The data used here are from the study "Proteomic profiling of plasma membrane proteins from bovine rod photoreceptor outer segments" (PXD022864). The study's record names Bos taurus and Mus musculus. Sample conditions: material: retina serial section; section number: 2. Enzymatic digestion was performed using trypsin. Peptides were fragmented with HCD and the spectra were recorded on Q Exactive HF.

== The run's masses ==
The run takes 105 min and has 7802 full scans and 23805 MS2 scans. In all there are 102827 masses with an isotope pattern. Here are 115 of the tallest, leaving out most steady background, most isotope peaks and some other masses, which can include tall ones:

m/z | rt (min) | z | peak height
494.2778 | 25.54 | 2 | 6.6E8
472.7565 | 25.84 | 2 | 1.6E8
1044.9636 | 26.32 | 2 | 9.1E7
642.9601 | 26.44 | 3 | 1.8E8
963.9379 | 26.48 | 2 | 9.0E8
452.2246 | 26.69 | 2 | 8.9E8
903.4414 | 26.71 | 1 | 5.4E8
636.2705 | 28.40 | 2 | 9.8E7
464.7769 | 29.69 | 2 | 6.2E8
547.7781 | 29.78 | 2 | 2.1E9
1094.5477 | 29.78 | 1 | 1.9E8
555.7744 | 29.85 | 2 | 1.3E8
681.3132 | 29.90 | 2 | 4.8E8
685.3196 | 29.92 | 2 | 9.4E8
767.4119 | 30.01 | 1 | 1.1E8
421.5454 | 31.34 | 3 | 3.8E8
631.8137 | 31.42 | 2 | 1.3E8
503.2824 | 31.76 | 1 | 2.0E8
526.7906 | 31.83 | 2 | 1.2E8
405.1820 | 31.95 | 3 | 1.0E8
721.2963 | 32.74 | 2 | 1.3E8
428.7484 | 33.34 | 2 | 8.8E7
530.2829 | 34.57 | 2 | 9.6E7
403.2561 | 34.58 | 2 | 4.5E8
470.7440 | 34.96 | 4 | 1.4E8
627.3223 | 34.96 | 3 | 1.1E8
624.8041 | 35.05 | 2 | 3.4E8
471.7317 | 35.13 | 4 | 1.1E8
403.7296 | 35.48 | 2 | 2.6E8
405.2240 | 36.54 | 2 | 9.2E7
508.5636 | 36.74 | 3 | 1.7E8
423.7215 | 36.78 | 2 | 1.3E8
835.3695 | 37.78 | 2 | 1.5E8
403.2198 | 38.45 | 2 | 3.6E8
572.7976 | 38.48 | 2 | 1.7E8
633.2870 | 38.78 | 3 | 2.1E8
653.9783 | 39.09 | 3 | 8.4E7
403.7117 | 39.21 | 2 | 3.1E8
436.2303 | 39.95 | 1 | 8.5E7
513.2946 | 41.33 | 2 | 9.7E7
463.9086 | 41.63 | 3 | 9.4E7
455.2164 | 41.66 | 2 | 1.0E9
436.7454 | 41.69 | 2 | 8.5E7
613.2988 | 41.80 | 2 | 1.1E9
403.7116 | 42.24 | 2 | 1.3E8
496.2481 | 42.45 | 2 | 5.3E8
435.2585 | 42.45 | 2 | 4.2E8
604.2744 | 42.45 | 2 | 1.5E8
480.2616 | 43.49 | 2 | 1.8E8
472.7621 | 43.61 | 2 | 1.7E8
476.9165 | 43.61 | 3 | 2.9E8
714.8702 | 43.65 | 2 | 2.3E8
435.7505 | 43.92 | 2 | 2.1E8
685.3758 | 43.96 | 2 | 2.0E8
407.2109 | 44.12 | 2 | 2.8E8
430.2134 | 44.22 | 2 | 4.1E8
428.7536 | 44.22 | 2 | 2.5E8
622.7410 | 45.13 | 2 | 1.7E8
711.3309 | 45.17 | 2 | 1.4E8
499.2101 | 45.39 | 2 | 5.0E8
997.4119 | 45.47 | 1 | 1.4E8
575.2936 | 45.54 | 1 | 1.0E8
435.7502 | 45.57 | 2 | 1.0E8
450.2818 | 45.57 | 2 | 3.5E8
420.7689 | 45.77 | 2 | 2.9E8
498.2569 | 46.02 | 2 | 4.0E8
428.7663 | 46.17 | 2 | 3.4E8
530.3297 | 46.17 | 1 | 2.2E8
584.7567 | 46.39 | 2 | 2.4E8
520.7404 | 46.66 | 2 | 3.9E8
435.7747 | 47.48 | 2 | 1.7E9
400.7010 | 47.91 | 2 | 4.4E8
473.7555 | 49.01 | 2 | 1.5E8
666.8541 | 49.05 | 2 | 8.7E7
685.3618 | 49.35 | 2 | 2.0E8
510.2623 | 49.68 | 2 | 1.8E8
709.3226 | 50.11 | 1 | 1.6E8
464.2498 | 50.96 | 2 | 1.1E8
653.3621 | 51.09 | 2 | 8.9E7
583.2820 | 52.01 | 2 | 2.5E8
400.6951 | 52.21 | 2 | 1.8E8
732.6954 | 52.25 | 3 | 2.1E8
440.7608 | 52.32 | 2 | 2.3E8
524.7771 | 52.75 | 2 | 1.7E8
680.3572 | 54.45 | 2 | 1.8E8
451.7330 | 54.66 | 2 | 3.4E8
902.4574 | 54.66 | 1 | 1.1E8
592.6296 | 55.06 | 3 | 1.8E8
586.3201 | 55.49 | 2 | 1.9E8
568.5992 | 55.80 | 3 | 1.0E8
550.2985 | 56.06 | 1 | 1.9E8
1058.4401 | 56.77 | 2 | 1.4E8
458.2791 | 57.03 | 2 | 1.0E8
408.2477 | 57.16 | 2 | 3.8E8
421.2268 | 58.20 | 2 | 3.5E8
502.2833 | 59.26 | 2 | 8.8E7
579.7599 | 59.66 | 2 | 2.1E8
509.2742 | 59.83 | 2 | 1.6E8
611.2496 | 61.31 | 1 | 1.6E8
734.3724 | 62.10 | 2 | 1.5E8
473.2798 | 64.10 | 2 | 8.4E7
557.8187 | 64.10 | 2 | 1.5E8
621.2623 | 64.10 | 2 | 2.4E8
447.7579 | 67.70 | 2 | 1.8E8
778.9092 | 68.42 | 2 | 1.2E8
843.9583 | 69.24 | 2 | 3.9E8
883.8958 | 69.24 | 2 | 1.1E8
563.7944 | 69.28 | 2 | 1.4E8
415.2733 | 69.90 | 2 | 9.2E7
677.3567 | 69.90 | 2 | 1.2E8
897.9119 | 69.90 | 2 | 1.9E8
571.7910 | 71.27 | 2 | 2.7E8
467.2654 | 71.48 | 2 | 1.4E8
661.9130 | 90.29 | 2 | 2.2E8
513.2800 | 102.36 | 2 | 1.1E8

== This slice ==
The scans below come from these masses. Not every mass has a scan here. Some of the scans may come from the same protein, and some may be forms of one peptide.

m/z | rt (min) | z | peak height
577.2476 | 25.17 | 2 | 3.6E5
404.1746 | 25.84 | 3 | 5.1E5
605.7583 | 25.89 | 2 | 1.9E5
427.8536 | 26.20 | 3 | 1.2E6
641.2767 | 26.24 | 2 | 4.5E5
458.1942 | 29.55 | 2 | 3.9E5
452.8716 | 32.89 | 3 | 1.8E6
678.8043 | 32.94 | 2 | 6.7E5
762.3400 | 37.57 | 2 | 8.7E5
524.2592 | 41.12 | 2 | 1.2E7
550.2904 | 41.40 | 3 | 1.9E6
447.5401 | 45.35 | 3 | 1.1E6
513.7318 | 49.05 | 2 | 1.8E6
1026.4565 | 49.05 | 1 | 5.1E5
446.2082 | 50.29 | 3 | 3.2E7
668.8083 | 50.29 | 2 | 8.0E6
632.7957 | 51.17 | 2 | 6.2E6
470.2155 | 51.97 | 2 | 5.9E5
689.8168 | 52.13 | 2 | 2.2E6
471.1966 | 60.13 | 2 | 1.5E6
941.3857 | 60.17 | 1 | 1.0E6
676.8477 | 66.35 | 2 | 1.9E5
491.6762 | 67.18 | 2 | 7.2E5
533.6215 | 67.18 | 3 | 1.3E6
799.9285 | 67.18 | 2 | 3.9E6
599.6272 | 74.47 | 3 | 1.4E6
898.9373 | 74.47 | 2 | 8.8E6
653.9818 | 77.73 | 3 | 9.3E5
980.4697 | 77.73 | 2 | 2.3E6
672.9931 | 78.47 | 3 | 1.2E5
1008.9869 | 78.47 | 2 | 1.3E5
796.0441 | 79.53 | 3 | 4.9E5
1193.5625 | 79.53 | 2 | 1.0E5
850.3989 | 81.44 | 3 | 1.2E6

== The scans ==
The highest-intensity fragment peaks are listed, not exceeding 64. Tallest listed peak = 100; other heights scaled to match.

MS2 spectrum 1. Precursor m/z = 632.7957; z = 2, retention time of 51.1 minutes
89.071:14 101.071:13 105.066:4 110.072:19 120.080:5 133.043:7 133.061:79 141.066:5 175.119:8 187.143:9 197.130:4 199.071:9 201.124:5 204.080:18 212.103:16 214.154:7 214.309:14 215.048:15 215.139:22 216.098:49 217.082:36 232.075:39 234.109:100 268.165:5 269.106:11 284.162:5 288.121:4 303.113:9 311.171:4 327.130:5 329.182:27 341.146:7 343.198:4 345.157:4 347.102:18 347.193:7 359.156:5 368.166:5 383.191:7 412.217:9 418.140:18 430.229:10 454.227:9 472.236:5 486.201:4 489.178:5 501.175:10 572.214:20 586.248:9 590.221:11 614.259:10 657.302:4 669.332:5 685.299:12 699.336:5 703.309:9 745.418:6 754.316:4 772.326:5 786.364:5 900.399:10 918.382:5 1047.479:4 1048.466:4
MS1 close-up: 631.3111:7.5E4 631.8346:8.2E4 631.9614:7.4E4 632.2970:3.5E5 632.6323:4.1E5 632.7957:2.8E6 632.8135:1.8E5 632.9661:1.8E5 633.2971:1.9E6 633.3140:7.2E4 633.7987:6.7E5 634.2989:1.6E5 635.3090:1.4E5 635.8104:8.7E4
Match: AC(+57.02)ADATLSQITN (99%)
Assignments: 133.061 y1, 234.109 y2, 347.193 y3, 232.075 b2, 303.113 b3, 418.140 b4, 489.178 b5, 590.221 b6, 703.309 b7, 216.098 y2-H2O, 217.082 y2-NH3, 329.182 y3-H2O, 572.214 b6-H2O, 685.299 b7-H2O, 772.326 b8-H2O, 204.080 a2, 187.143 int TL-CO, 197.130 int TL-H2O, 201.124 int LS, 215.139 int TL, 288.121 int DAT, 343.198 int QIT, 347.102 int C(+57.02)AD, 359.156 int ADAT, 430.229 int TLSQ, 101.071 immonium Q, 133.043 immonium C(cam)

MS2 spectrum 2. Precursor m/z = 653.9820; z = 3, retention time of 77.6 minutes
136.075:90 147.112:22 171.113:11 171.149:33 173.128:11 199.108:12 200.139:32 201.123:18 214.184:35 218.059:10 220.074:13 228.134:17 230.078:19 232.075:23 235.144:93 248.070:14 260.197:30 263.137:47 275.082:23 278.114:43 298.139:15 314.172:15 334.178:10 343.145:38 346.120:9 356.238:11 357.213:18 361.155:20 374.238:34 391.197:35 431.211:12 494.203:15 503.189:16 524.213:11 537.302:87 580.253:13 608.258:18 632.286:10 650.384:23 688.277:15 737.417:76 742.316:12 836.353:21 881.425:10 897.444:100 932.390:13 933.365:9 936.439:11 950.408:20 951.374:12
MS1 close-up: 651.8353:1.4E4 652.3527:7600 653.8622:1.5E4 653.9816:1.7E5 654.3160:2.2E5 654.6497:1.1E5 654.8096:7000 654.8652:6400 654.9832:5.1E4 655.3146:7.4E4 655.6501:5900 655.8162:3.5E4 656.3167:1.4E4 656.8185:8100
Match: YVAC(+57.02)GGLDNIC(+57.02)SIYNLK (99%)
Assignments: 147.112 y1, 260.197 y2, 374.238 y3, 537.302 y4, 650.384 y5, 737.417 y6, 897.444 y7, 263.137 b2, 334.178 b3, 494.203 b4, 608.258 b6, 836.353 b8, 950.408 b9, 357.213 y3-NH3, 932.390 b9-H2O, 933.365 b9-NH3, 235.144 a2, 580.253 a6, 171.113 int VA, 173.128 int SI-CO, 200.139 int NI-CO, 201.123 int SI, 218.059 int C(+57.02)G, 220.074 int C(+57.02)S-CO, 228.134 int NI, 230.078 int DN, 232.075 int AC(+57.02), 248.070 int C(+57.02)S, 275.082 int C(+57.02)GG, 278.114 int YN, 343.145 int IC(+57.02)S-H2O, 361.155 int IC(+57.02)S, 391.197 int IYN, 503.189 int DNIC(+57.02), 524.213 int C(+57.02)SIY, 136.075 immonium Y

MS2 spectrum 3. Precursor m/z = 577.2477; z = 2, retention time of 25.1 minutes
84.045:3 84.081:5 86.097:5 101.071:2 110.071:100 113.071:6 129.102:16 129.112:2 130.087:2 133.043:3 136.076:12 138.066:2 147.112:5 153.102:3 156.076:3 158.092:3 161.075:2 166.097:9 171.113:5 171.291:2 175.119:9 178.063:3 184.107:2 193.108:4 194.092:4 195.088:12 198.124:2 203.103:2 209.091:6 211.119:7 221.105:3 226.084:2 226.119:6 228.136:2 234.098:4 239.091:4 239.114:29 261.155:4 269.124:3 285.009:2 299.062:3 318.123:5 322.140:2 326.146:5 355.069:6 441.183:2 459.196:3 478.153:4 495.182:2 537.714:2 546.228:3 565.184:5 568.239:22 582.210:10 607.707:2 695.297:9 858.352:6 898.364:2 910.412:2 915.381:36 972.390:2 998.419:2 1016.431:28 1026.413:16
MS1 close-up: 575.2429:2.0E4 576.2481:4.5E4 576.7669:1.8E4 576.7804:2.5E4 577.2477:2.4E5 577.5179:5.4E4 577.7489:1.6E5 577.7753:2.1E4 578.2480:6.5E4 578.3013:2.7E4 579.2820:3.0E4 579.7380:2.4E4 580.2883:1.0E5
Match: HTGYLSC(+57.02)C(+57.02)R (99%)
Assignments: 175.119 y1, 495.182 y3, 582.210 y4, 695.297 y5, 858.352 y6, 915.381 y7, 1016.431 y8, 239.114 b2, 459.196 b4, 158.092 y1-NH3, 318.123 y2-NH3, 478.153 y3-NH3, 565.184 y4-NH3, 898.364 y7-NH3, 998.419 y8-H2O, 221.105 b2-H2O, 441.183 b4-H2O, 211.119 a2, 568.239 parent-H2O++, 322.140 int TGY, 86.097 immonium L/I, 110.071 immonium H, 129.112 immonium R, 133.043 immonium C(cam), 136.076 immonium Y

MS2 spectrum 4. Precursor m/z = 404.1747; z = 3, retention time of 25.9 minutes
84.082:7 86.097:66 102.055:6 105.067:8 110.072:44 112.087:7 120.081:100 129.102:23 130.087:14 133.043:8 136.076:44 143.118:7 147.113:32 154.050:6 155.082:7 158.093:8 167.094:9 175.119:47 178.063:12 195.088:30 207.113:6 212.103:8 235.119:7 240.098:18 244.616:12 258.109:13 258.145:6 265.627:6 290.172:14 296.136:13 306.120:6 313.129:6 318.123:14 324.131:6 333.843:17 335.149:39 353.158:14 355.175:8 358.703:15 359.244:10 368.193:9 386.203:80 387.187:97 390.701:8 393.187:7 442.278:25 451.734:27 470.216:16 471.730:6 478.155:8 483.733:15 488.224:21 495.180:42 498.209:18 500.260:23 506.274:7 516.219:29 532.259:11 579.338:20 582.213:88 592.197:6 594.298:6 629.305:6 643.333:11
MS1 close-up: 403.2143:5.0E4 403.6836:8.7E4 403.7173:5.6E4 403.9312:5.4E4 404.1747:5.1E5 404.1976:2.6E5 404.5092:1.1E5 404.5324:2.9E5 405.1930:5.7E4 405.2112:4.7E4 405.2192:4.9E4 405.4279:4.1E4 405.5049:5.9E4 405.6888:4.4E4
Compared with scan 3, the neutral mass is about 57.02 Da heavier. Recurring here: scan 3's y1, y3 and y4. Moved by the same mass: that scan's b2 to 296.136 (b3 here), b4 to 516.219 (b5 here).
Match: GHTGYLSC(+57.02)C(+57.02)R (99%)
Assignments: 175.119 y1, 335.149 y2, 495.180 y3, 582.213 y4, 195.088 b2, 296.136 b3, 353.158 b4, 516.219 b5, 629.305 b6, 158.093 y1-NH3, 318.123 y2-NH3, 478.155 y3-NH3, 498.209 b5-H2O, 167.094 a2, 488.224 a5, 86.097 immonium L/I, 110.072 immonium H, 112.087 immonium R-NH3, 133.043 immonium C(cam), 136.076 immonium Y

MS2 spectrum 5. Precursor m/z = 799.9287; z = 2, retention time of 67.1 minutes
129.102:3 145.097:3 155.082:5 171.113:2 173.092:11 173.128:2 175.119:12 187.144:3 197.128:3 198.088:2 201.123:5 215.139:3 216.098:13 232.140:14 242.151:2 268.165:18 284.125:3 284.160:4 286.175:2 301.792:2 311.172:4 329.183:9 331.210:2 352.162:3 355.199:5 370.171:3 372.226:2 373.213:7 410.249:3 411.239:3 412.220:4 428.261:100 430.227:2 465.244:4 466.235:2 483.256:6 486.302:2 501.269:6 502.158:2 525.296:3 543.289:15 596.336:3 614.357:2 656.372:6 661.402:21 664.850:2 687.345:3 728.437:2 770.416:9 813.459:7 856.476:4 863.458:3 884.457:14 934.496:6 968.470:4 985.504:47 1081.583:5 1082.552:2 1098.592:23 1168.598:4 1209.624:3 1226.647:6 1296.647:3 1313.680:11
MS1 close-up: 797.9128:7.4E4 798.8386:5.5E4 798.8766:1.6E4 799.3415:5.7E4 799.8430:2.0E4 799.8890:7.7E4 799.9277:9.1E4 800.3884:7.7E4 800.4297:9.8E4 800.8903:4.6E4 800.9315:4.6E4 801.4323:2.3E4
Match: ATLSQITNNIDPVGR (99%)
Assignments: 175.119 y1, 232.140 y2, 331.210 y3, 428.261 y4, 543.289 y5, 656.372 y6, 770.416 y7, 884.457 y8, 985.504 y9, 1098.592 y10, 1226.647 y11, 1313.680 y12, 173.092 b2, 286.175 b3, 373.213 b4, 501.269 b5, 614.357 b6, 410.249 y4-H2O, 411.239 y4-NH3, 968.470 y9-NH3, 1209.624 y11-NH3, 1296.647 y12-NH3, 155.082 b2-H2O, 268.165 b3-H2O, 355.199 b4-H2O, 483.256 b5-H2O, 596.336 b6-H2O, 145.097 a2, 173.128 int LS-CO, 187.144 int TL-CO, 197.128 int PV, 198.088 int SQ-H2O, 201.123 int LS, 215.139 int TL, 216.098 int SQ, 242.151 int QI, 311.172 int LSQ-H2O, 329.183 int LSQ, 430.227 int TLSQ

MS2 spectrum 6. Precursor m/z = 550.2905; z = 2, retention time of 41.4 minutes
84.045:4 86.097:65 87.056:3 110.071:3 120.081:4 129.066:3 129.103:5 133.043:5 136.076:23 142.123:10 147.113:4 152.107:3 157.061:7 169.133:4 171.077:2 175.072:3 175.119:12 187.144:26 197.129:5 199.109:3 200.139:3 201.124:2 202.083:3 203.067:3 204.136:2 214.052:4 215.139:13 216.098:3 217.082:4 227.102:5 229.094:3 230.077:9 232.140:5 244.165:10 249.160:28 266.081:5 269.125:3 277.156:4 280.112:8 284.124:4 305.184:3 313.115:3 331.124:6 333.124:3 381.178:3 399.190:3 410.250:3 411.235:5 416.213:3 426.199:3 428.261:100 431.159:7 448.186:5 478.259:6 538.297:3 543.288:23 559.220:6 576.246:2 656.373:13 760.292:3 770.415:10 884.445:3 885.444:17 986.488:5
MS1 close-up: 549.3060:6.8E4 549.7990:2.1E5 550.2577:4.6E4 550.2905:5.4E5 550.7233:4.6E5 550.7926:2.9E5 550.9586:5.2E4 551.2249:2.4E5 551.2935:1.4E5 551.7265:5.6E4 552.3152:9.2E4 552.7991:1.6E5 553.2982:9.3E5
Against scan 5, this peptide measures about 499.28 Da lighter. The peaks in common include scan 5's y1, y2, y4, y5, y6 and y7.
Match: ITN(+0.98)NIDPVGR (98%)
Assignments: 175.119 y1, 232.140 y2, 428.261 y4, 543.288 y5, 656.373 y6, 770.415 y7, 885.444 y8, 986.488 y9, 215.139 b2, 410.250 y4-H2O, 411.235 y4-NH3, 197.129 b2-H2O, 426.199 b4-H2O, 187.144 a2, 202.083 int N(+0.98)N-CO, 217.082 int TN(+0.98), 230.077 int N(+0.98)N, 313.115 int TN(+0.98)N-H2O, 331.124 int TN(+0.98)N, 86.097 immonium L/I, 87.056 immonium N

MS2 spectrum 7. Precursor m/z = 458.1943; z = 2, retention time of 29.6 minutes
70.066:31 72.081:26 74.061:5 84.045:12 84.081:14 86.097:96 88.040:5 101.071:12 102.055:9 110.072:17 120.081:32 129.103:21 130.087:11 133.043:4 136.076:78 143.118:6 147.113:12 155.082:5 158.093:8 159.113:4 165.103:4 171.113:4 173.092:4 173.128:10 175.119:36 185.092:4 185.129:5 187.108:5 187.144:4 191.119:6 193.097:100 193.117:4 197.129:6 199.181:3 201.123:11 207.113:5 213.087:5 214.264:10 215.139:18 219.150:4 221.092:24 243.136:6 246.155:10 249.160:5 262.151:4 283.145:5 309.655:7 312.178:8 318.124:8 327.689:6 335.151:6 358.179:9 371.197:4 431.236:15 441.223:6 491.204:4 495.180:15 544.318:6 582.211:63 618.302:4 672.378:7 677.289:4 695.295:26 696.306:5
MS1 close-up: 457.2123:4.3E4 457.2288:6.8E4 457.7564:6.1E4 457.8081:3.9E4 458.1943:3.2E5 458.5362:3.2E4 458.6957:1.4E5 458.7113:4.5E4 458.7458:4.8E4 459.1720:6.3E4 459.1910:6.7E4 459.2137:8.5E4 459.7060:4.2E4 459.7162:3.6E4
Relative to scan 3, the neutral mass is about 238.11 Da lighter. The peaks in common include that scan's y1, y3, y4 and y5. Moved by the same mass: scan 3's b4 to 221.092 (b2 here).
Match: GYLSC(+57.02)C(+57.02)R (98%)
Assignments: 175.119 y1, 335.151 y2, 495.180 y3, 582.211 y4, 695.295 y5, 221.092 b2, 158.093 y1-NH3, 318.124 y2-NH3, 677.289 y5-H2O, 193.097 a2, 173.128 int LS-CO, 201.123 int LS, 86.097 immonium L/I, 133.043 immonium C(cam), 136.076 immonium Y

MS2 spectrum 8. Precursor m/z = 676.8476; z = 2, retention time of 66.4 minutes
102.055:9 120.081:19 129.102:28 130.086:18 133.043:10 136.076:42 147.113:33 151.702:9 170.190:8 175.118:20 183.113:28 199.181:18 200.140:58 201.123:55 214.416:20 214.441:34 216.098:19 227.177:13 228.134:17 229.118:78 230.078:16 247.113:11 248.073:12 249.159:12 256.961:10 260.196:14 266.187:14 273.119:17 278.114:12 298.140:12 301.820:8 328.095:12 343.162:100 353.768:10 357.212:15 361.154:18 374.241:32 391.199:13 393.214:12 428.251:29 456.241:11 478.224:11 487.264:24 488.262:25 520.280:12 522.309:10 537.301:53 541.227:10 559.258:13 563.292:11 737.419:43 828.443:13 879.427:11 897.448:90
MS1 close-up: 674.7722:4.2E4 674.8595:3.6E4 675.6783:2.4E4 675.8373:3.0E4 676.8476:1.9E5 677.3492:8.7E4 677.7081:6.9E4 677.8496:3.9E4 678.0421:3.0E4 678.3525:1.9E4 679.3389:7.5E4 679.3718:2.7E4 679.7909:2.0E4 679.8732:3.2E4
Against scan 2, the neutral mass is about 607.24 Da lighter. The peaks in common include scan 2's y1, y2, y3, y4, y6 and y7. Shifted by that mass: that scan's b9 to 343.162 (b3 here).
Match: LDNIC(+57.02)SIYNLK (99%)
Assignments: 147.113 y1, 260.196 y2, 374.241 y3, 537.301 y4, 737.419 y6, 897.448 y7, 229.118 b2, 343.162 b3, 456.241 b4, 129.102 y1-H2O, 130.086 y1-NH3, 357.212 y3-NH3, 520.280 y4-NH3, 879.427 y7-H2O, 201.123 a2, 428.251 a4, 200.140 int NI-CO, 228.134 int NI, 230.078 int DN, 278.114 int YN, 361.154 int IC(+57.02)S, 391.199 int IYN, 133.043 immonium C(cam), 136.076 immonium Y

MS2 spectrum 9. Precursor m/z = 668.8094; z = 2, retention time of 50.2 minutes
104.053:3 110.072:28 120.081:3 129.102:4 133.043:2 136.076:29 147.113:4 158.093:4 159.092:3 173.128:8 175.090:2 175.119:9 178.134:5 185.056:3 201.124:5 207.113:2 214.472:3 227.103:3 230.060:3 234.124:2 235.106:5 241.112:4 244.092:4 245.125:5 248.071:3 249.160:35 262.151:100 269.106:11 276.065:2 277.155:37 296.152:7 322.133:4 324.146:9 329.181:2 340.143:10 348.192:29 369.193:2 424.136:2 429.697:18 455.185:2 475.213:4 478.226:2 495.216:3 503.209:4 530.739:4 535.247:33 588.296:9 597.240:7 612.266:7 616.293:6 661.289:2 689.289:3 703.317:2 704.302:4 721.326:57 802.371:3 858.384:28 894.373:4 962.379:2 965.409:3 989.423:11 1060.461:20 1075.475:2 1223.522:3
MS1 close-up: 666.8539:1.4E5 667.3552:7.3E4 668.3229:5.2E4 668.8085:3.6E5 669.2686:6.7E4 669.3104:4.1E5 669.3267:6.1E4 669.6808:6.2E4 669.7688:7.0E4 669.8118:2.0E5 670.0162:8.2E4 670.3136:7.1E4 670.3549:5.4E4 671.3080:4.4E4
Match: IYAMHWGTDSR (99%)
Assignments: 175.119 y1, 262.151 y2, 478.226 y4, 535.247 y5, 721.326 y6, 858.384 y7, 429.697 y7++, 989.423 y8, 495.216 y8++, 1060.461 y9, 530.739 y9++, 1223.522 y10, 612.266 y10++, 277.155 b2, 348.192 b3, 616.293 b5, 802.371 b6, 1075.475 b9, 158.093 y1-NH3, 245.125 y2-NH3, 703.317 y6-H2O, 704.302 y6-NH3, 249.160 a2, 588.296 a5, 207.113 int YA-CO, 235.106 int YA, 241.112 int MH-CO, 269.106 int MH, 296.152 int HW-CO, 324.146 int HW, 340.143 int AMH, 455.185 int MHW, 503.209 int YAMH, 104.053 immonium M, 110.072 immonium H, 136.076 immonium Y, 159.092 immonium W

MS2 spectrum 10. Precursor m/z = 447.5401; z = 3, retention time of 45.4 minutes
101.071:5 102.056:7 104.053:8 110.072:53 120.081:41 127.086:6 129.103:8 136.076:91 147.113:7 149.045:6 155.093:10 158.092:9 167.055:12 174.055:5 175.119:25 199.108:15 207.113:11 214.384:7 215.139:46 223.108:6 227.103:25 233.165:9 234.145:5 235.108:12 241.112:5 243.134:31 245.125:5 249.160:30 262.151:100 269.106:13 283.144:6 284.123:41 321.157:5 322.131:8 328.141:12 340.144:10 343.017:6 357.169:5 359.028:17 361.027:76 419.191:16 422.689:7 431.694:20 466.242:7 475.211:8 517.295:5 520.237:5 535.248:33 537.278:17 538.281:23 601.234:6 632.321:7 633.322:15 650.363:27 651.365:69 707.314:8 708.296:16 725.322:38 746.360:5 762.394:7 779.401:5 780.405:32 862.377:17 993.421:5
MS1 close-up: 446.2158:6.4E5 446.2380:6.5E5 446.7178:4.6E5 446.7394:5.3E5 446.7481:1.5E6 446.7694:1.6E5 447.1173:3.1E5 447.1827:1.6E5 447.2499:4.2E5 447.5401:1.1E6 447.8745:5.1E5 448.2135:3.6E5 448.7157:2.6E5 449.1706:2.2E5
Relative to scan 9, the neutral mass is about 3.99 Da heavier. Shared peaks include that scan's y1, y2 and y5. Shifted by that mass, divided by the ion's charge: scan 9's y6 to 725.322, y7 to 862.377, y7++ to 431.694, y8 to 993.421.
Match: IYAMHW(+3.99)GTDSR (90%)
Assignments: 175.119 y1, 262.151 y2, 535.248 y5, 725.322 y6, 862.377 y7, 431.694 y7++, 993.421 y8, 158.092 y1-NH3, 245.125 y2-NH3, 707.314 y6-H2O, 708.296 y6-NH3, 422.689 y7-H2O++, 249.160 a2, 340.144 int AMH, 104.053 immonium M, 110.072 immonium H, 136.076 immonium Y

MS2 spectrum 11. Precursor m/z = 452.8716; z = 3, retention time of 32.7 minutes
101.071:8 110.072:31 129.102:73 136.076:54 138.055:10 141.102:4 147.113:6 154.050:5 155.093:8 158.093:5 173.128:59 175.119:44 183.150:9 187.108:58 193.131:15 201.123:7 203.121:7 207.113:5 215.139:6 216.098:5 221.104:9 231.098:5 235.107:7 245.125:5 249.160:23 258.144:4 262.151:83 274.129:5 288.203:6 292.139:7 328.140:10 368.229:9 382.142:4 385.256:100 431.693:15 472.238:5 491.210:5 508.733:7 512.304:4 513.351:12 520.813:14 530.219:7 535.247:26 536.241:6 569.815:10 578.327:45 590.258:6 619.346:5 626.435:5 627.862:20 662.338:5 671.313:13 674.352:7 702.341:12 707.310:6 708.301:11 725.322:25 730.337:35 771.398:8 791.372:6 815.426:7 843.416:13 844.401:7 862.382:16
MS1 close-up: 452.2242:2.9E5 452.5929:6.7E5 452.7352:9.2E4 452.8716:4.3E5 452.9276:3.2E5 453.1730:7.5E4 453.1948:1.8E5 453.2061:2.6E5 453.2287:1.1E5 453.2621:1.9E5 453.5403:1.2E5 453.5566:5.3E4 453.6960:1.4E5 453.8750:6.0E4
Compared with scan 10, the neutral mass is about 15.99 Da heavier. Shared peaks include that scan's y1, y2, y5, y6, y7 and y7++.
Match: IYAM(+15.99)HW(+3.99)GTDSR (90%)
Assignments: 175.119 y1, 262.151 y2, 535.247 y5, 725.322 y6, 862.382 y7, 431.693 y7++, 158.093 y1-NH3, 245.125 y2-NH3, 707.310 y6-H2O, 708.301 y6-NH3, 249.160 a2, 382.142 int YAM(+15.99), 110.072 immonium H, 136.076 immonium Y

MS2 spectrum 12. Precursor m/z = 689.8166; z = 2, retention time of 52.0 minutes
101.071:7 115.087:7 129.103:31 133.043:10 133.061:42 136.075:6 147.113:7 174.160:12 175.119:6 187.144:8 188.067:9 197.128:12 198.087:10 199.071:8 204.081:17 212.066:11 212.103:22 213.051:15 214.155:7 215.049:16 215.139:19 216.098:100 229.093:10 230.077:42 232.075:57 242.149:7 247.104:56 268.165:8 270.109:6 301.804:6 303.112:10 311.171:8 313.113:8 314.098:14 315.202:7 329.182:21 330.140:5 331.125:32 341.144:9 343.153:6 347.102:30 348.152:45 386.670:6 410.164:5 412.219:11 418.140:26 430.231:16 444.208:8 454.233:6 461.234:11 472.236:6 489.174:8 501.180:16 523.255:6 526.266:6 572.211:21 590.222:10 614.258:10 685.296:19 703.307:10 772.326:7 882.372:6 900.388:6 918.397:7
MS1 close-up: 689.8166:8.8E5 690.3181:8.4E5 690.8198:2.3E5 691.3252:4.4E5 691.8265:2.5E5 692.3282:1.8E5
Against scan 1, the neutral mass is about 114.04 Da heavier. Recurring here: scan 1's b2, b3, b4, b5, b6, b7 and y1. Moved by the same mass: scan 1's y2 to 348.152 (y3 here), y3 to 461.234 (y4 here).
Match: AC(+57.02)ADATLSQITNN (99%)
Assignments: 133.061 y1, 247.104 y2, 348.152 y3, 461.234 y4, 232.075 b2, 303.112 b3, 418.140 b4, 489.174 b5, 590.222 b6, 703.307 b7, 918.397 b9, 229.093 y2-H2O, 230.077 y2-NH3, 330.140 y3-H2O, 331.125 y3-NH3, 444.208 y4-NH3, 572.211 b6-H2O, 685.296 b7-H2O, 772.326 b8-H2O, 900.388 b9-H2O, 204.081 a2, 187.144 int TL-CO, 197.128 int TL-H2O, 198.087 int SQ-H2O, 214.155 int QI-CO, 215.139 int TL, 216.098 int SQ, 242.149 int QI, 311.171 int LSQ-H2O, 329.182 int LSQ, 347.102 int C(+57.02)AD, 430.231 int TLSQ, 101.071 immonium Q, 133.043 immonium C(cam)

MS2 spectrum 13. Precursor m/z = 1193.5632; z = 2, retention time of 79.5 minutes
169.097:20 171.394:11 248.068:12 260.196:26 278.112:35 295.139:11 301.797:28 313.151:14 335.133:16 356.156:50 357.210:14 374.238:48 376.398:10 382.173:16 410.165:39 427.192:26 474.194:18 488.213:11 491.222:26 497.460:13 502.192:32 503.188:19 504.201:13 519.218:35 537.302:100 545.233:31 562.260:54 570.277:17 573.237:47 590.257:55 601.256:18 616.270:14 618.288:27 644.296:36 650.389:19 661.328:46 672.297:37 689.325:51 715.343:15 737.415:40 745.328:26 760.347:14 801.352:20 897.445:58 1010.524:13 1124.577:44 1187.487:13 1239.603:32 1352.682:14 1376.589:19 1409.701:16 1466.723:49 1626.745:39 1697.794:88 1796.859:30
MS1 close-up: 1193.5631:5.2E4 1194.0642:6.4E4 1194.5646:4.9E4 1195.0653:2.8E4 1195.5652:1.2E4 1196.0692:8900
Relative to scan 2, this peptide measures about 426.19 Da heavier. The peaks in common include that scan's y2, y3, y4, y5, y6 and y7. Shifted by that mass: that scan's b2 to 689.325 (b7 here), b9 to 1376.589 (b14 here).
Match: APSGNYVAC(+57.02)GGLDNIC(+57.02)SIYNLK (99%)
Assignments: 260.196 y2, 374.238 y3, 537.302 y4, 650.389 y5, 737.415 y6, 897.445 y7, 1010.524 y8, 1124.577 y9, 1239.603 y10, 1352.682 y11, 1409.701 y12, 1466.723 y13, 1626.745 y14, 1697.794 y15, 1796.859 y16, 169.097 b2, 313.151 b4, 427.192 b5, 590.257 b6, 689.325 b7, 1376.589 b14, 357.210 y3-NH3, 295.139 b4-H2O, 410.165 b5-NH3, 573.237 b6-NH3, 672.297 b7-NH3, 562.260 a6, 661.328 a7, 248.068 int C(+57.02)S, 278.112 int NY, 335.133 int GNY, 356.156 int PSGN, 503.188 int DNIC(+57.02), 519.218 int PSGNY, 618.288 int PSGNYV

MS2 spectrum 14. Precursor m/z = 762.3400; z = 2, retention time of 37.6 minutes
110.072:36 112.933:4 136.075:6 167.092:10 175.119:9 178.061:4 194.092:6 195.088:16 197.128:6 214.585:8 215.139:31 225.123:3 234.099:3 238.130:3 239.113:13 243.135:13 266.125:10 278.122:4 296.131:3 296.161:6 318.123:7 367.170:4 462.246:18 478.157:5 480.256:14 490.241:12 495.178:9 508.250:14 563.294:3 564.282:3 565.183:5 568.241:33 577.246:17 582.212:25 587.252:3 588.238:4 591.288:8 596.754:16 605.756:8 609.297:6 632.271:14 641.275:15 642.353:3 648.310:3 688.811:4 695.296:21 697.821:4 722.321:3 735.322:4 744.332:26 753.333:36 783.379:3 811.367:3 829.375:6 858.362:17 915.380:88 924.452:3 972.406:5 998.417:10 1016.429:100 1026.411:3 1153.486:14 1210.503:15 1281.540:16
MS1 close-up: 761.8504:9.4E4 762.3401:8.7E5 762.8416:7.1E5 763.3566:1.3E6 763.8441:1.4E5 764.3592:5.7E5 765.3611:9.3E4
Compared with scan 4, this peptide measures about 313.16 Da heavier. Recurring here: that scan's y1, y3 and y4. Shifted by that mass: scan 4's b2 to 508.250 (b5 here), b3 to 609.297 (b6 here), b5 to 829.375 (b8 here).
Match: ELAGHTGYLSC(+57.02)C(+57.02)R (99%)
Assignments: 175.119 y1, 495.178 y3, 582.212 y4, 695.296 y5, 858.362 y6, 915.380 y7, 1016.429 y8, 1153.486 y9, 577.246 y9++, 1210.503 y10, 605.756 y10++, 1281.540 y11, 641.275 y11++, 697.821 y12++, 243.135 b2, 508.250 b5, 609.297 b6, 829.375 b8, 318.123 y2-NH3, 478.157 y3-NH3, 565.183 y4-NH3, 998.417 y8-H2O, 568.241 y9-H2O++, 596.754 y10-H2O++, 632.271 y11-H2O++, 688.811 y12-H2O++, 225.123 b2-H2O, 296.161 b3-H2O, 490.241 b5-H2O, 591.288 b6-H2O, 648.310 b7-H2O, 811.367 b8-H2O, 924.452 b9-H2O, 215.139 a2, 480.256 a5, 753.333 parent-H2O++, 167.092 int GH-CO, 195.088 int GH, 239.113 int HT, 266.125 int AGH, 367.170 int AGHT, 110.072 immonium H, 136.075 immonium Y

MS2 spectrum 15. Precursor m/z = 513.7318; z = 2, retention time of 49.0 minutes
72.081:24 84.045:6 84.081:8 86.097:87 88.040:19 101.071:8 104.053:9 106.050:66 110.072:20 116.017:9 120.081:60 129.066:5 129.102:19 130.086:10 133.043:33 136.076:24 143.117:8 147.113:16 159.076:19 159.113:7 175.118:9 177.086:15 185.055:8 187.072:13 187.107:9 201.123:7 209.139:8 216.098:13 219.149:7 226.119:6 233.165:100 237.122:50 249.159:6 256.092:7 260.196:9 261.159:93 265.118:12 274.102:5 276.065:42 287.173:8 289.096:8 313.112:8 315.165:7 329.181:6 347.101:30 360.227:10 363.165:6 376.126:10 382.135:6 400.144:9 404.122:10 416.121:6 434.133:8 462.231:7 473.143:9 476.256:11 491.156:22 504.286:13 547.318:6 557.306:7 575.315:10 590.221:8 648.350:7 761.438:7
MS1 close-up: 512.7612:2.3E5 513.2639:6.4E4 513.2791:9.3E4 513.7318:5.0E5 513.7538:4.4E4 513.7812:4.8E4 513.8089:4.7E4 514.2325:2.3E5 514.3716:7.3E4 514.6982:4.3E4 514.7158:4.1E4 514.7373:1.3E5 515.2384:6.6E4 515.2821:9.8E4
Match: LFVSGAC(+57.02)DAS (99%)
Assignments: 106.050 y1, 177.086 y2, 261.159 b2, 360.227 b3, 504.286 b5, 575.315 b6, 88.040 y1-H2O, 159.076 y2-H2O, 274.102 y3-H2O, 434.133 y4-H2O, 557.306 b6-H2O, 233.165 a2, 547.318 a6, 101.071 int GA-CO, 129.066 int GA, 159.113 int VS-CO, 187.072 int DA, 187.107 int VS, 216.098 int SGA, 276.065 int C(+57.02)D, 289.096 int GAC(+57.02), 315.165 int VSGA, 347.101 int AC(+57.02)D, 376.126 int SGAC(+57.02), 404.122 int GAC(+57.02)D, 72.081 immonium V, 86.097 immonium L/I, 120.081 immonium F, 133.043 immonium C(cam)

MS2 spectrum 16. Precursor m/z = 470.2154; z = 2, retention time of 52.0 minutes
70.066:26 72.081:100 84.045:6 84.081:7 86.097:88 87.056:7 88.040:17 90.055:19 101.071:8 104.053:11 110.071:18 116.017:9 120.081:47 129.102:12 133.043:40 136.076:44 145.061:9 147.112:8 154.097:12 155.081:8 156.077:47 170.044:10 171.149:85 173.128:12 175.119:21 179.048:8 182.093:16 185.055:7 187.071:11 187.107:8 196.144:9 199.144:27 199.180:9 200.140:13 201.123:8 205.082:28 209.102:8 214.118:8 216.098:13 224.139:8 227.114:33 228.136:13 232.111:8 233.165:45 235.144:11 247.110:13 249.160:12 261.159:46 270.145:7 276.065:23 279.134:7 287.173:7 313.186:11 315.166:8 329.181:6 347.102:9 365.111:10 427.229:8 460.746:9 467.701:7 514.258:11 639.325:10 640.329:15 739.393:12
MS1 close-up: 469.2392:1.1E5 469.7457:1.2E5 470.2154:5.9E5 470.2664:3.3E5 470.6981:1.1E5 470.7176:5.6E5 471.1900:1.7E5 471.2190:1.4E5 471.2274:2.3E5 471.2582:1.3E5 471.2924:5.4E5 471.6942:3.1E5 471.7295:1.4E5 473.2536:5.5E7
Match: LFVSGAC(+57.02)DA (45%); or anything else (55%)
Assignments: 90.055 y1, 205.082 y2, 365.111 y3, 261.159 b2, 187.071 y2-H2O, 347.102 y3-H2O, 233.165 a2, 216.098 int SGA, 315.166 int VSGA, 72.081 immonium V, 86.097 immonium L/I, 88.040 immonium D, 120.081 immonium F, 133.043 immonium C(cam)

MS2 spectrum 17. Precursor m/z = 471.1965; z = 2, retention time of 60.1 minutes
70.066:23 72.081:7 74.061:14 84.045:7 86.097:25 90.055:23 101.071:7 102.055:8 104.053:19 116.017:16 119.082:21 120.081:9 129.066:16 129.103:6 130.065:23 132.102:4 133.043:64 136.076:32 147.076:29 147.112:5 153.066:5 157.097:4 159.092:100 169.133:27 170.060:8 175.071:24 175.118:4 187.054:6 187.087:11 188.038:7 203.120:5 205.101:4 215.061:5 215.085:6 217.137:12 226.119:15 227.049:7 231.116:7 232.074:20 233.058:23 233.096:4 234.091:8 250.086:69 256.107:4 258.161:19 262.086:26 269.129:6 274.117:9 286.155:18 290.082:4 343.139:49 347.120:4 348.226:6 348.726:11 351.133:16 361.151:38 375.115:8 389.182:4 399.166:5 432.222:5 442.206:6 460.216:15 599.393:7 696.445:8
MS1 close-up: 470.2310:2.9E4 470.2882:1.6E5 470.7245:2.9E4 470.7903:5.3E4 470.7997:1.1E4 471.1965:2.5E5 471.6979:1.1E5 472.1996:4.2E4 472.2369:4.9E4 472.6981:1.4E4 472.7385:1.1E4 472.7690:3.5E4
Match: SSWVMTC(+57.02)A (99%)
Assignments: 90.055 y1, 250.086 y2, 351.133 y3, 175.071 b2, 361.151 b3, 460.216 b4, 232.074 y2-H2O, 343.139 b3-H2O, 442.206 b4-H2O, 147.076 a2, 432.222 a4, 72.081 immonium V, 74.061 immonium T, 104.053 immonium M, 133.043 immonium C(cam), 159.092 immonium W

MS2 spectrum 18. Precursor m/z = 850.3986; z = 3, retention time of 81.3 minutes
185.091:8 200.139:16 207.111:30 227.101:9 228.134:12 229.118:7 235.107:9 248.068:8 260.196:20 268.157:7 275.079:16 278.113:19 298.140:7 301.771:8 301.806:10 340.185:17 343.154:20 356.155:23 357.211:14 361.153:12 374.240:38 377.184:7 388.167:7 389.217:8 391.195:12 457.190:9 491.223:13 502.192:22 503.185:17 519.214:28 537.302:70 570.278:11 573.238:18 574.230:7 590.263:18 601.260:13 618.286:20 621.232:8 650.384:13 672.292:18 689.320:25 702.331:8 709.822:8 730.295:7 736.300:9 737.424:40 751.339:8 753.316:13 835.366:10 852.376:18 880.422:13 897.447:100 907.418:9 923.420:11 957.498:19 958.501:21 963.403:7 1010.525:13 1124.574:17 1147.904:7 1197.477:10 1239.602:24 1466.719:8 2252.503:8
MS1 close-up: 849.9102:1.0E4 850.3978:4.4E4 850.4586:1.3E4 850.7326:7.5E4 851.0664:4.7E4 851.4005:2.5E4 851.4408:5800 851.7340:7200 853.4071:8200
Against scan 13, this peptide measures about 163.06 Da heavier. The peaks in common include that scan's y4, y5, y6, y7, y8, y9, y10 and y13. Moved by the same mass: that scan's b5 to 590.263 (b6 here), b6 to 753.316 (b7 here), b7 to 852.376 (b8 here).
Match: YAPSGNYVAC(+57.02)GGLDNIC(+57.02)SIYNLK (99%)
Assignments: 260.196 y2, 374.240 y3, 537.302 y4, 650.384 y5, 737.424 y6, 897.447 y7, 1010.525 y8, 1124.574 y9, 1239.602 y10, 1466.719 y13, 235.107 b2, 590.263 b6, 753.316 b7, 852.376 b8, 923.420 b9, 1197.477 b12, 357.211 y3-NH3, 880.422 y7-NH3, 736.300 b7-NH3, 835.366 b8-NH3, 207.111 a2, 185.091 int PS, 200.139 int NI-CO, 228.134 int NI, 229.118 int LD, 248.068 int C(+57.02)S, 275.079 int C(+57.02)GG, 278.113 int NY, 356.155 int PSGN, 361.153 int IC(+57.02)S, 391.195 int IYN, 519.214 int PSGNY, 618.286 int PSGNYV

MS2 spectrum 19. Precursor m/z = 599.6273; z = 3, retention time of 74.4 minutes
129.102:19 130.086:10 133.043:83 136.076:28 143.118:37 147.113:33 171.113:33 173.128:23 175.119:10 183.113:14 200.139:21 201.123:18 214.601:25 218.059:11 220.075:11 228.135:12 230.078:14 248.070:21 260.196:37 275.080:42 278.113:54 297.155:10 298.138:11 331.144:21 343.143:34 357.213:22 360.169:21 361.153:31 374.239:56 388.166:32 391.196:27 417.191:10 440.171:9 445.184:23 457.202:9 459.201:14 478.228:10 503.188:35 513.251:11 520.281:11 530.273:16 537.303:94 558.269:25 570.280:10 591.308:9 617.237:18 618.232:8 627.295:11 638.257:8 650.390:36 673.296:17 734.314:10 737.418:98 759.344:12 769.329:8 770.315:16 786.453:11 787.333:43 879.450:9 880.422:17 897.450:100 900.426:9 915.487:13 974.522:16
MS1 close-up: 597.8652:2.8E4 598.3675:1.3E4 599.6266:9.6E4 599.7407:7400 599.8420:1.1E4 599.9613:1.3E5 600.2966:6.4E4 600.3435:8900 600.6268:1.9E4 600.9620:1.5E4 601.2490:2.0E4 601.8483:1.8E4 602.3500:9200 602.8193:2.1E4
Compared with scan 2, the neutral mass is about 163.06 Da lighter. The peaks in common include that scan's y1, y2, y3, y4, y5, y6 and y7. Shifted by that mass: scan 2's b3 to 171.113 (b2 here), b4 to 331.144 (b3 here), b6 to 445.184 (b5 here), b8 to 673.296 (b7 here), b9 to 787.333 (b8 here).
Match: VAC(+57.02)GGLDNIC(+57.02)SIYNLK (99%)
Assignments: 147.113 y1, 260.196 y2, 374.239 y3, 537.303 y4, 650.390 y5, 737.418 y6, 897.450 y7, 171.113 b2, 331.144 b3, 388.166 b4, 445.184 b5, 558.269 b6, 673.296 b7, 787.333 b8, 900.426 b9, 129.102 y1-H2O, 130.086 y1-NH3, 357.213 y3-NH3, 520.281 y4-NH3, 879.450 y7-H2O, 880.422 y7-NH3, 769.329 b8-H2O, 770.315 b8-NH3, 143.118 a2, 360.169 a4, 417.191 a5, 530.273 a6, 759.344 a8, 173.128 int SI-CO, 183.113 int SI-H2O, 200.139 int NI-CO, 201.123 int SI, 218.059 int C(+57.02)G, 220.075 int C(+57.02)S-CO, 228.135 int NI, 230.078 int DN, 248.070 int C(+57.02)S, 275.080 int C(+57.02)GG, 278.113 int YN, 343.143 int IC(+57.02)S-H2O, 361.153 int IC(+57.02)S, 391.196 int IYN, 478.228 int SIYN, 133.043 immonium C(cam), 136.076 immonium Y

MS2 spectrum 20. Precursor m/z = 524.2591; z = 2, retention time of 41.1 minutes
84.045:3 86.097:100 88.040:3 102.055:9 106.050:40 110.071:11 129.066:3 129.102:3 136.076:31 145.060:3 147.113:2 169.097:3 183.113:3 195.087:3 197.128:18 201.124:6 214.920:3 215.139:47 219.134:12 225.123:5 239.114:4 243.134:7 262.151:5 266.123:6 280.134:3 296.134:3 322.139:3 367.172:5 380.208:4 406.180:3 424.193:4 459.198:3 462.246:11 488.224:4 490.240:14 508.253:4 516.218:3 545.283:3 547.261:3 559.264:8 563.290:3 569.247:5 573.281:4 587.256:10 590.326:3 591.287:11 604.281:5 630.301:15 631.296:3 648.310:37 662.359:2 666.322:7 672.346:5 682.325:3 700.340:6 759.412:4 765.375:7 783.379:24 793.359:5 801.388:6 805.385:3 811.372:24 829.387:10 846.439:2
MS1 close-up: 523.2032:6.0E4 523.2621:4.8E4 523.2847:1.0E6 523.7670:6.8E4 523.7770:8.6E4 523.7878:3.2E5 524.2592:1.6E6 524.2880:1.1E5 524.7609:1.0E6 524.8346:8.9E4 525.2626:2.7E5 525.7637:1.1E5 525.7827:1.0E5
Compared with scan 14, this peptide measures about 476.16 Da lighter. The peaks in common include that scan's b2, b5 and b8. Shifted by that mass: that scan's y4 to 106.050 (y1 here), y5 to 219.134 (y2 here), y11 to 805.385 (y8 here).
Match: ELAGHTGYLS (99%)
Assignments: 106.050 y1, 219.134 y2, 805.385 y8, 243.134 b2, 508.253 b5, 666.322 b7, 829.387 b8, 88.040 y1-H2O, 201.124 y2-H2O, 225.123 b2-H2O, 490.240 b5-H2O, 591.287 b6-H2O, 648.310 b7-H2O, 811.372 b8-H2O, 102.055 a1, 215.139 a2, 801.388 a8, 129.066 int AG, 195.087 int GH, 239.114 int HT, 266.123 int AGH, 296.134 int GHT, 322.139 int TGY, 367.172 int AGHT, 459.198 int HTGY, 84.045 immonium E-H2O, 86.097 immonium L/I, 110.071 immonium H, 136.076 immonium Y

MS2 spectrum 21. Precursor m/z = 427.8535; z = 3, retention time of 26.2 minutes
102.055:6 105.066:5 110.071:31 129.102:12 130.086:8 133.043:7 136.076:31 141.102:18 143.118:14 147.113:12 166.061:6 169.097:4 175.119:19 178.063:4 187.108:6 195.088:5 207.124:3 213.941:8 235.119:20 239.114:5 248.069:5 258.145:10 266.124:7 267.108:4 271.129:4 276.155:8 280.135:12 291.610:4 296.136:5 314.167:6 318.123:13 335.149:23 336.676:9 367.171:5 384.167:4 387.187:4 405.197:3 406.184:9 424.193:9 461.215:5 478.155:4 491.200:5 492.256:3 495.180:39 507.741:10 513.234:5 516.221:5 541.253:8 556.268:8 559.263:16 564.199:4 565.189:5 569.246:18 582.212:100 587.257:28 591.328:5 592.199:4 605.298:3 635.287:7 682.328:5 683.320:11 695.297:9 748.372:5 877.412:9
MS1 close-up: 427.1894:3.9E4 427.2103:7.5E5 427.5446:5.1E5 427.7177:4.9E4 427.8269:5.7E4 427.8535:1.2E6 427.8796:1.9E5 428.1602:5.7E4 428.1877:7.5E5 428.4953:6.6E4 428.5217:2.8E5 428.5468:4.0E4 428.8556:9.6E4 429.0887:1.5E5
Compared with scan 4, this peptide measures about 71.04 Da heavier. Recurring here: scan 4's y1, y2, y3 and y4. Moved by the same mass: scan 4's b2 to 266.124 (b3 here), b3 to 367.171 (b4 here), b4 to 424.193 (b5 here), b5 to 587.257 (b6 here).
Match: AGHTGYLSC(+57.02)C(+57.02)R (99%)
Assignments: 175.119 y1, 335.149 y2, 495.180 y3, 582.212 y4, 291.610 y4++, 695.297 y5, 266.124 b3, 367.171 b4, 424.193 b5, 587.257 b6, 318.123 y2-NH3, 478.155 y3-NH3, 564.199 y4-H2O, 565.189 y4-NH3, 406.184 b5-H2O, 569.246 b6-H2O, 682.328 b7-H2O, 559.263 a6, 195.088 int GH, 239.114 int HT, 248.069 int SC(+57.02), 296.136 int GHT, 110.071 immonium H, 133.043 immonium C(cam), 136.076 immonium Y

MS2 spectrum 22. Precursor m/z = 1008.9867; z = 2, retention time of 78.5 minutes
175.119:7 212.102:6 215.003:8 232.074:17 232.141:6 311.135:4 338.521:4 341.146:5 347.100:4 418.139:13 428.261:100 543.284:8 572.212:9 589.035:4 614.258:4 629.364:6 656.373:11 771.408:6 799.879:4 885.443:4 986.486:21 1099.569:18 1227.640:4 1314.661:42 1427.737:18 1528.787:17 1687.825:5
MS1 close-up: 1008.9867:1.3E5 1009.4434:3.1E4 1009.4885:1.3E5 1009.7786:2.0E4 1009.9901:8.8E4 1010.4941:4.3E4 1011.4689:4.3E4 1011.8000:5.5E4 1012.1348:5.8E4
Against scan 6, this peptide measures about 917.39 Da heavier. Recurring here: that scan's y1, y2, y4, y5, y6, y8 and y9.
Match: AC(+57.02)ADATLSQITNN(+0.98)IDPVGR (90%); or AC(+57.02)ADATLSQITN(+0.98)NIDPVGR (10%)
These differ only in where the modification sits.
Assignments under the best match: 175.119 y1, 232.141 y2, 428.261 y4, 543.284 y5, 656.373 y6, 771.408 y7, 885.443 y8, 986.486 y9, 1099.569 y10, 1227.640 y11, 1314.661 y12, 1427.737 y13, 1528.787 y14, 232.074 b2, 418.139 b4, 572.212 b6-H2O, 347.100 int C(+57.02)AD

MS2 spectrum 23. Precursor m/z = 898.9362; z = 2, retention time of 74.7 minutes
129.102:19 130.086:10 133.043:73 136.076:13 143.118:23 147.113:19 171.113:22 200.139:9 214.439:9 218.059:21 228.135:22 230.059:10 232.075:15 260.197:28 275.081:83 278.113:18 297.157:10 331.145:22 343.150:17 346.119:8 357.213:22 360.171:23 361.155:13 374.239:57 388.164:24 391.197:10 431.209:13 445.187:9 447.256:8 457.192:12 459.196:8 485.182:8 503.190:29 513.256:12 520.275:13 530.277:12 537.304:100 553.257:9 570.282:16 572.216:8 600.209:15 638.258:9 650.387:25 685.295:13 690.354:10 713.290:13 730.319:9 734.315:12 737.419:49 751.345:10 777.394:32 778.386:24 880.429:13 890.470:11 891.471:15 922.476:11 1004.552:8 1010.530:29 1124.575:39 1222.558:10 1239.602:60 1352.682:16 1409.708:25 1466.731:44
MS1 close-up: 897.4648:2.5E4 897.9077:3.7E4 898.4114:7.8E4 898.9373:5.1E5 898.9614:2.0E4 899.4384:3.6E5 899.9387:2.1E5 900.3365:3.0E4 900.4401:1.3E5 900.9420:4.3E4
The same neutral mass as scan 19, at another charge and at about the same time. The peaks in common include that scan's b4, b5, y1, y2, y3, y4, y5 and y6.
Match: VAC(+57.02)GGLDNIC(+57.02)SIYNLK (99%)
Assignments: 147.113 y1, 260.197 y2, 374.239 y3, 537.304 y4, 650.387 y5, 737.419 y6, 1010.530 y8, 1124.575 y9, 1239.602 y10, 1352.682 y11, 1409.708 y12, 1466.731 y13, 171.113 b2, 331.145 b3, 388.164 b4, 445.187 b5, 129.102 y1-H2O, 130.086 y1-NH3, 357.213 y3-NH3, 520.275 y4-NH3, 880.429 y7-NH3, 143.118 a2, 360.171 a4, 200.139 int NI-CO, 218.059 int C(+57.02)G, 228.135 int NI, 232.075 int AC(+57.02), 275.081 int C(+57.02)GG, 278.113 int YN, 346.119 int AC(+57.02)GG, 361.155 int IC(+57.02)S, 391.197 int IYN, 503.190 int DNIC(+57.02), 133.043 immonium C(cam), 136.076 immonium Y

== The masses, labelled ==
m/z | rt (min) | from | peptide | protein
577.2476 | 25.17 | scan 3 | HTGYLSC(+57.02)C(+57.02)R | Gnb1 (or a close relative)
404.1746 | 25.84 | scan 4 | GHTGYLSC(+57.02)C(+57.02)R | Gnb1 (or a close relative)
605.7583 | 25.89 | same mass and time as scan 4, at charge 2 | GHTGYLSC(+57.02)C(+57.02)R | Gnb1 (or a close relative)
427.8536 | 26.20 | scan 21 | AGHTGYLSC(+57.02)C(+57.02)R | Gnb1
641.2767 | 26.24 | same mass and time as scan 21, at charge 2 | AGHTGYLSC(+57.02)C(+57.02)R | Gnb1
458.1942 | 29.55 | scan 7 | GYLSC(+57.02)C(+57.02)R | Gnb1 (or a close relative)
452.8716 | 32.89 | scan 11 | IYAM(+15.99)HW(+3.99)GTDSR | Gnb1 (or a close relative)
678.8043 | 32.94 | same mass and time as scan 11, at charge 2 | IYAM(+15.99)HW(+3.99)GTDSR | Gnb1 (or a close relative)
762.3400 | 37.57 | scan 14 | ELAGHTGYLSC(+57.02)C(+57.02)R | Gnb1
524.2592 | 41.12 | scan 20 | ELAGHTGYLS | Gnb1
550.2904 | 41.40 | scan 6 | ITN(+0.98)NIDPVGR | Gnb1
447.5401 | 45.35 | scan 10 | IYAMHW(+3.99)GTDSR | Gnb1 (or a close relative)
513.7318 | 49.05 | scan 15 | LFVSGAC(+57.02)DAS | Gnb1
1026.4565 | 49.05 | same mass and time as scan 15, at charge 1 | LFVSGAC(+57.02)DAS | Gnb1
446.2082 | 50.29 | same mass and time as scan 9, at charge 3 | IYAMHWGTDSR | Gnb1 (or a close relative)
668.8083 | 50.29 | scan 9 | IYAMHWGTDSR | Gnb1 (or a close relative)
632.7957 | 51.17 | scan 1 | AC(+57.02)ADATLSQITN | Gnb1
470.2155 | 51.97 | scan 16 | LFVSGAC(+57.02)DA (only a guess) | Gnb1, if the peptide is right
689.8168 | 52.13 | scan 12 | AC(+57.02)ADATLSQITNN | Gnb1
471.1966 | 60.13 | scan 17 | SSWVMTC(+57.02)A | Gnb1 (or a close relative)
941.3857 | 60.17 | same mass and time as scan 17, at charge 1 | SSWVMTC(+57.02)A | Gnb1 (or a close relative)
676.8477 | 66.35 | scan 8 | LDNIC(+57.02)SIYNLK | Gnb1 (or a close relative)
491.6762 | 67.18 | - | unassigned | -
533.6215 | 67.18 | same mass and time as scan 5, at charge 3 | ATLSQITNNIDPVGR | Gnb1
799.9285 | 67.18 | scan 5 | ATLSQITNNIDPVGR | Gnb1
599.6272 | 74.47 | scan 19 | VAC(+57.02)GGLDNIC(+57.02)SIYNLK | Gnb1 (or a close relative)
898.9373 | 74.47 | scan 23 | VAC(+57.02)GGLDNIC(+57.02)SIYNLK | Gnb1 (or a close relative)
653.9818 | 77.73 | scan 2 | YVAC(+57.02)GGLDNIC(+57.02)SIYNLK | Gnb1 (or a close relative)
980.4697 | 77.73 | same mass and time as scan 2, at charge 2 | YVAC(+57.02)GGLDNIC(+57.02)SIYNLK | Gnb1 (or a close relative)
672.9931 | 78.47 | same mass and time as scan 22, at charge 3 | AC(+57.02)ADATLSQITNN(+0.98)IDPVGR (site uncertain) | Gnb1
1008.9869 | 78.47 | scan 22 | AC(+57.02)ADATLSQITNN(+0.98)IDPVGR (site uncertain) | Gnb1
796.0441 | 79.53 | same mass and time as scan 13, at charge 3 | APSGNYVAC(+57.02)GGLDNIC(+57.02)SIYNLK | Gnb1 (or a close relative)
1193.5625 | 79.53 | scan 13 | APSGNYVAC(+57.02)GGLDNIC(+57.02)SIYNLK | Gnb1 (or a close relative)
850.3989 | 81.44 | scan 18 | YAPSGNYVAC(+57.02)GGLDNIC(+57.02)SIYNLK | Gnb1 (or a close relative)

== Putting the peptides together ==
- Scans 1, 2, 3, 4, 5, 6, 7, 8, 9, 10, 11, 12, 13, 14, 15, 17, 18, 19, 20, 21, 22 and 23: 19 peptides of Guanine nucleotide-binding protein G(I)/G(S)/G(T) subunit beta-1 (Gnb1, P62874). These scans cover residues 24-42, 58-68, 97-127, 138-150 and 198-207 of its 340 residues. 10 of the peptides could also come from a close relative. Scan 16 may belong here too.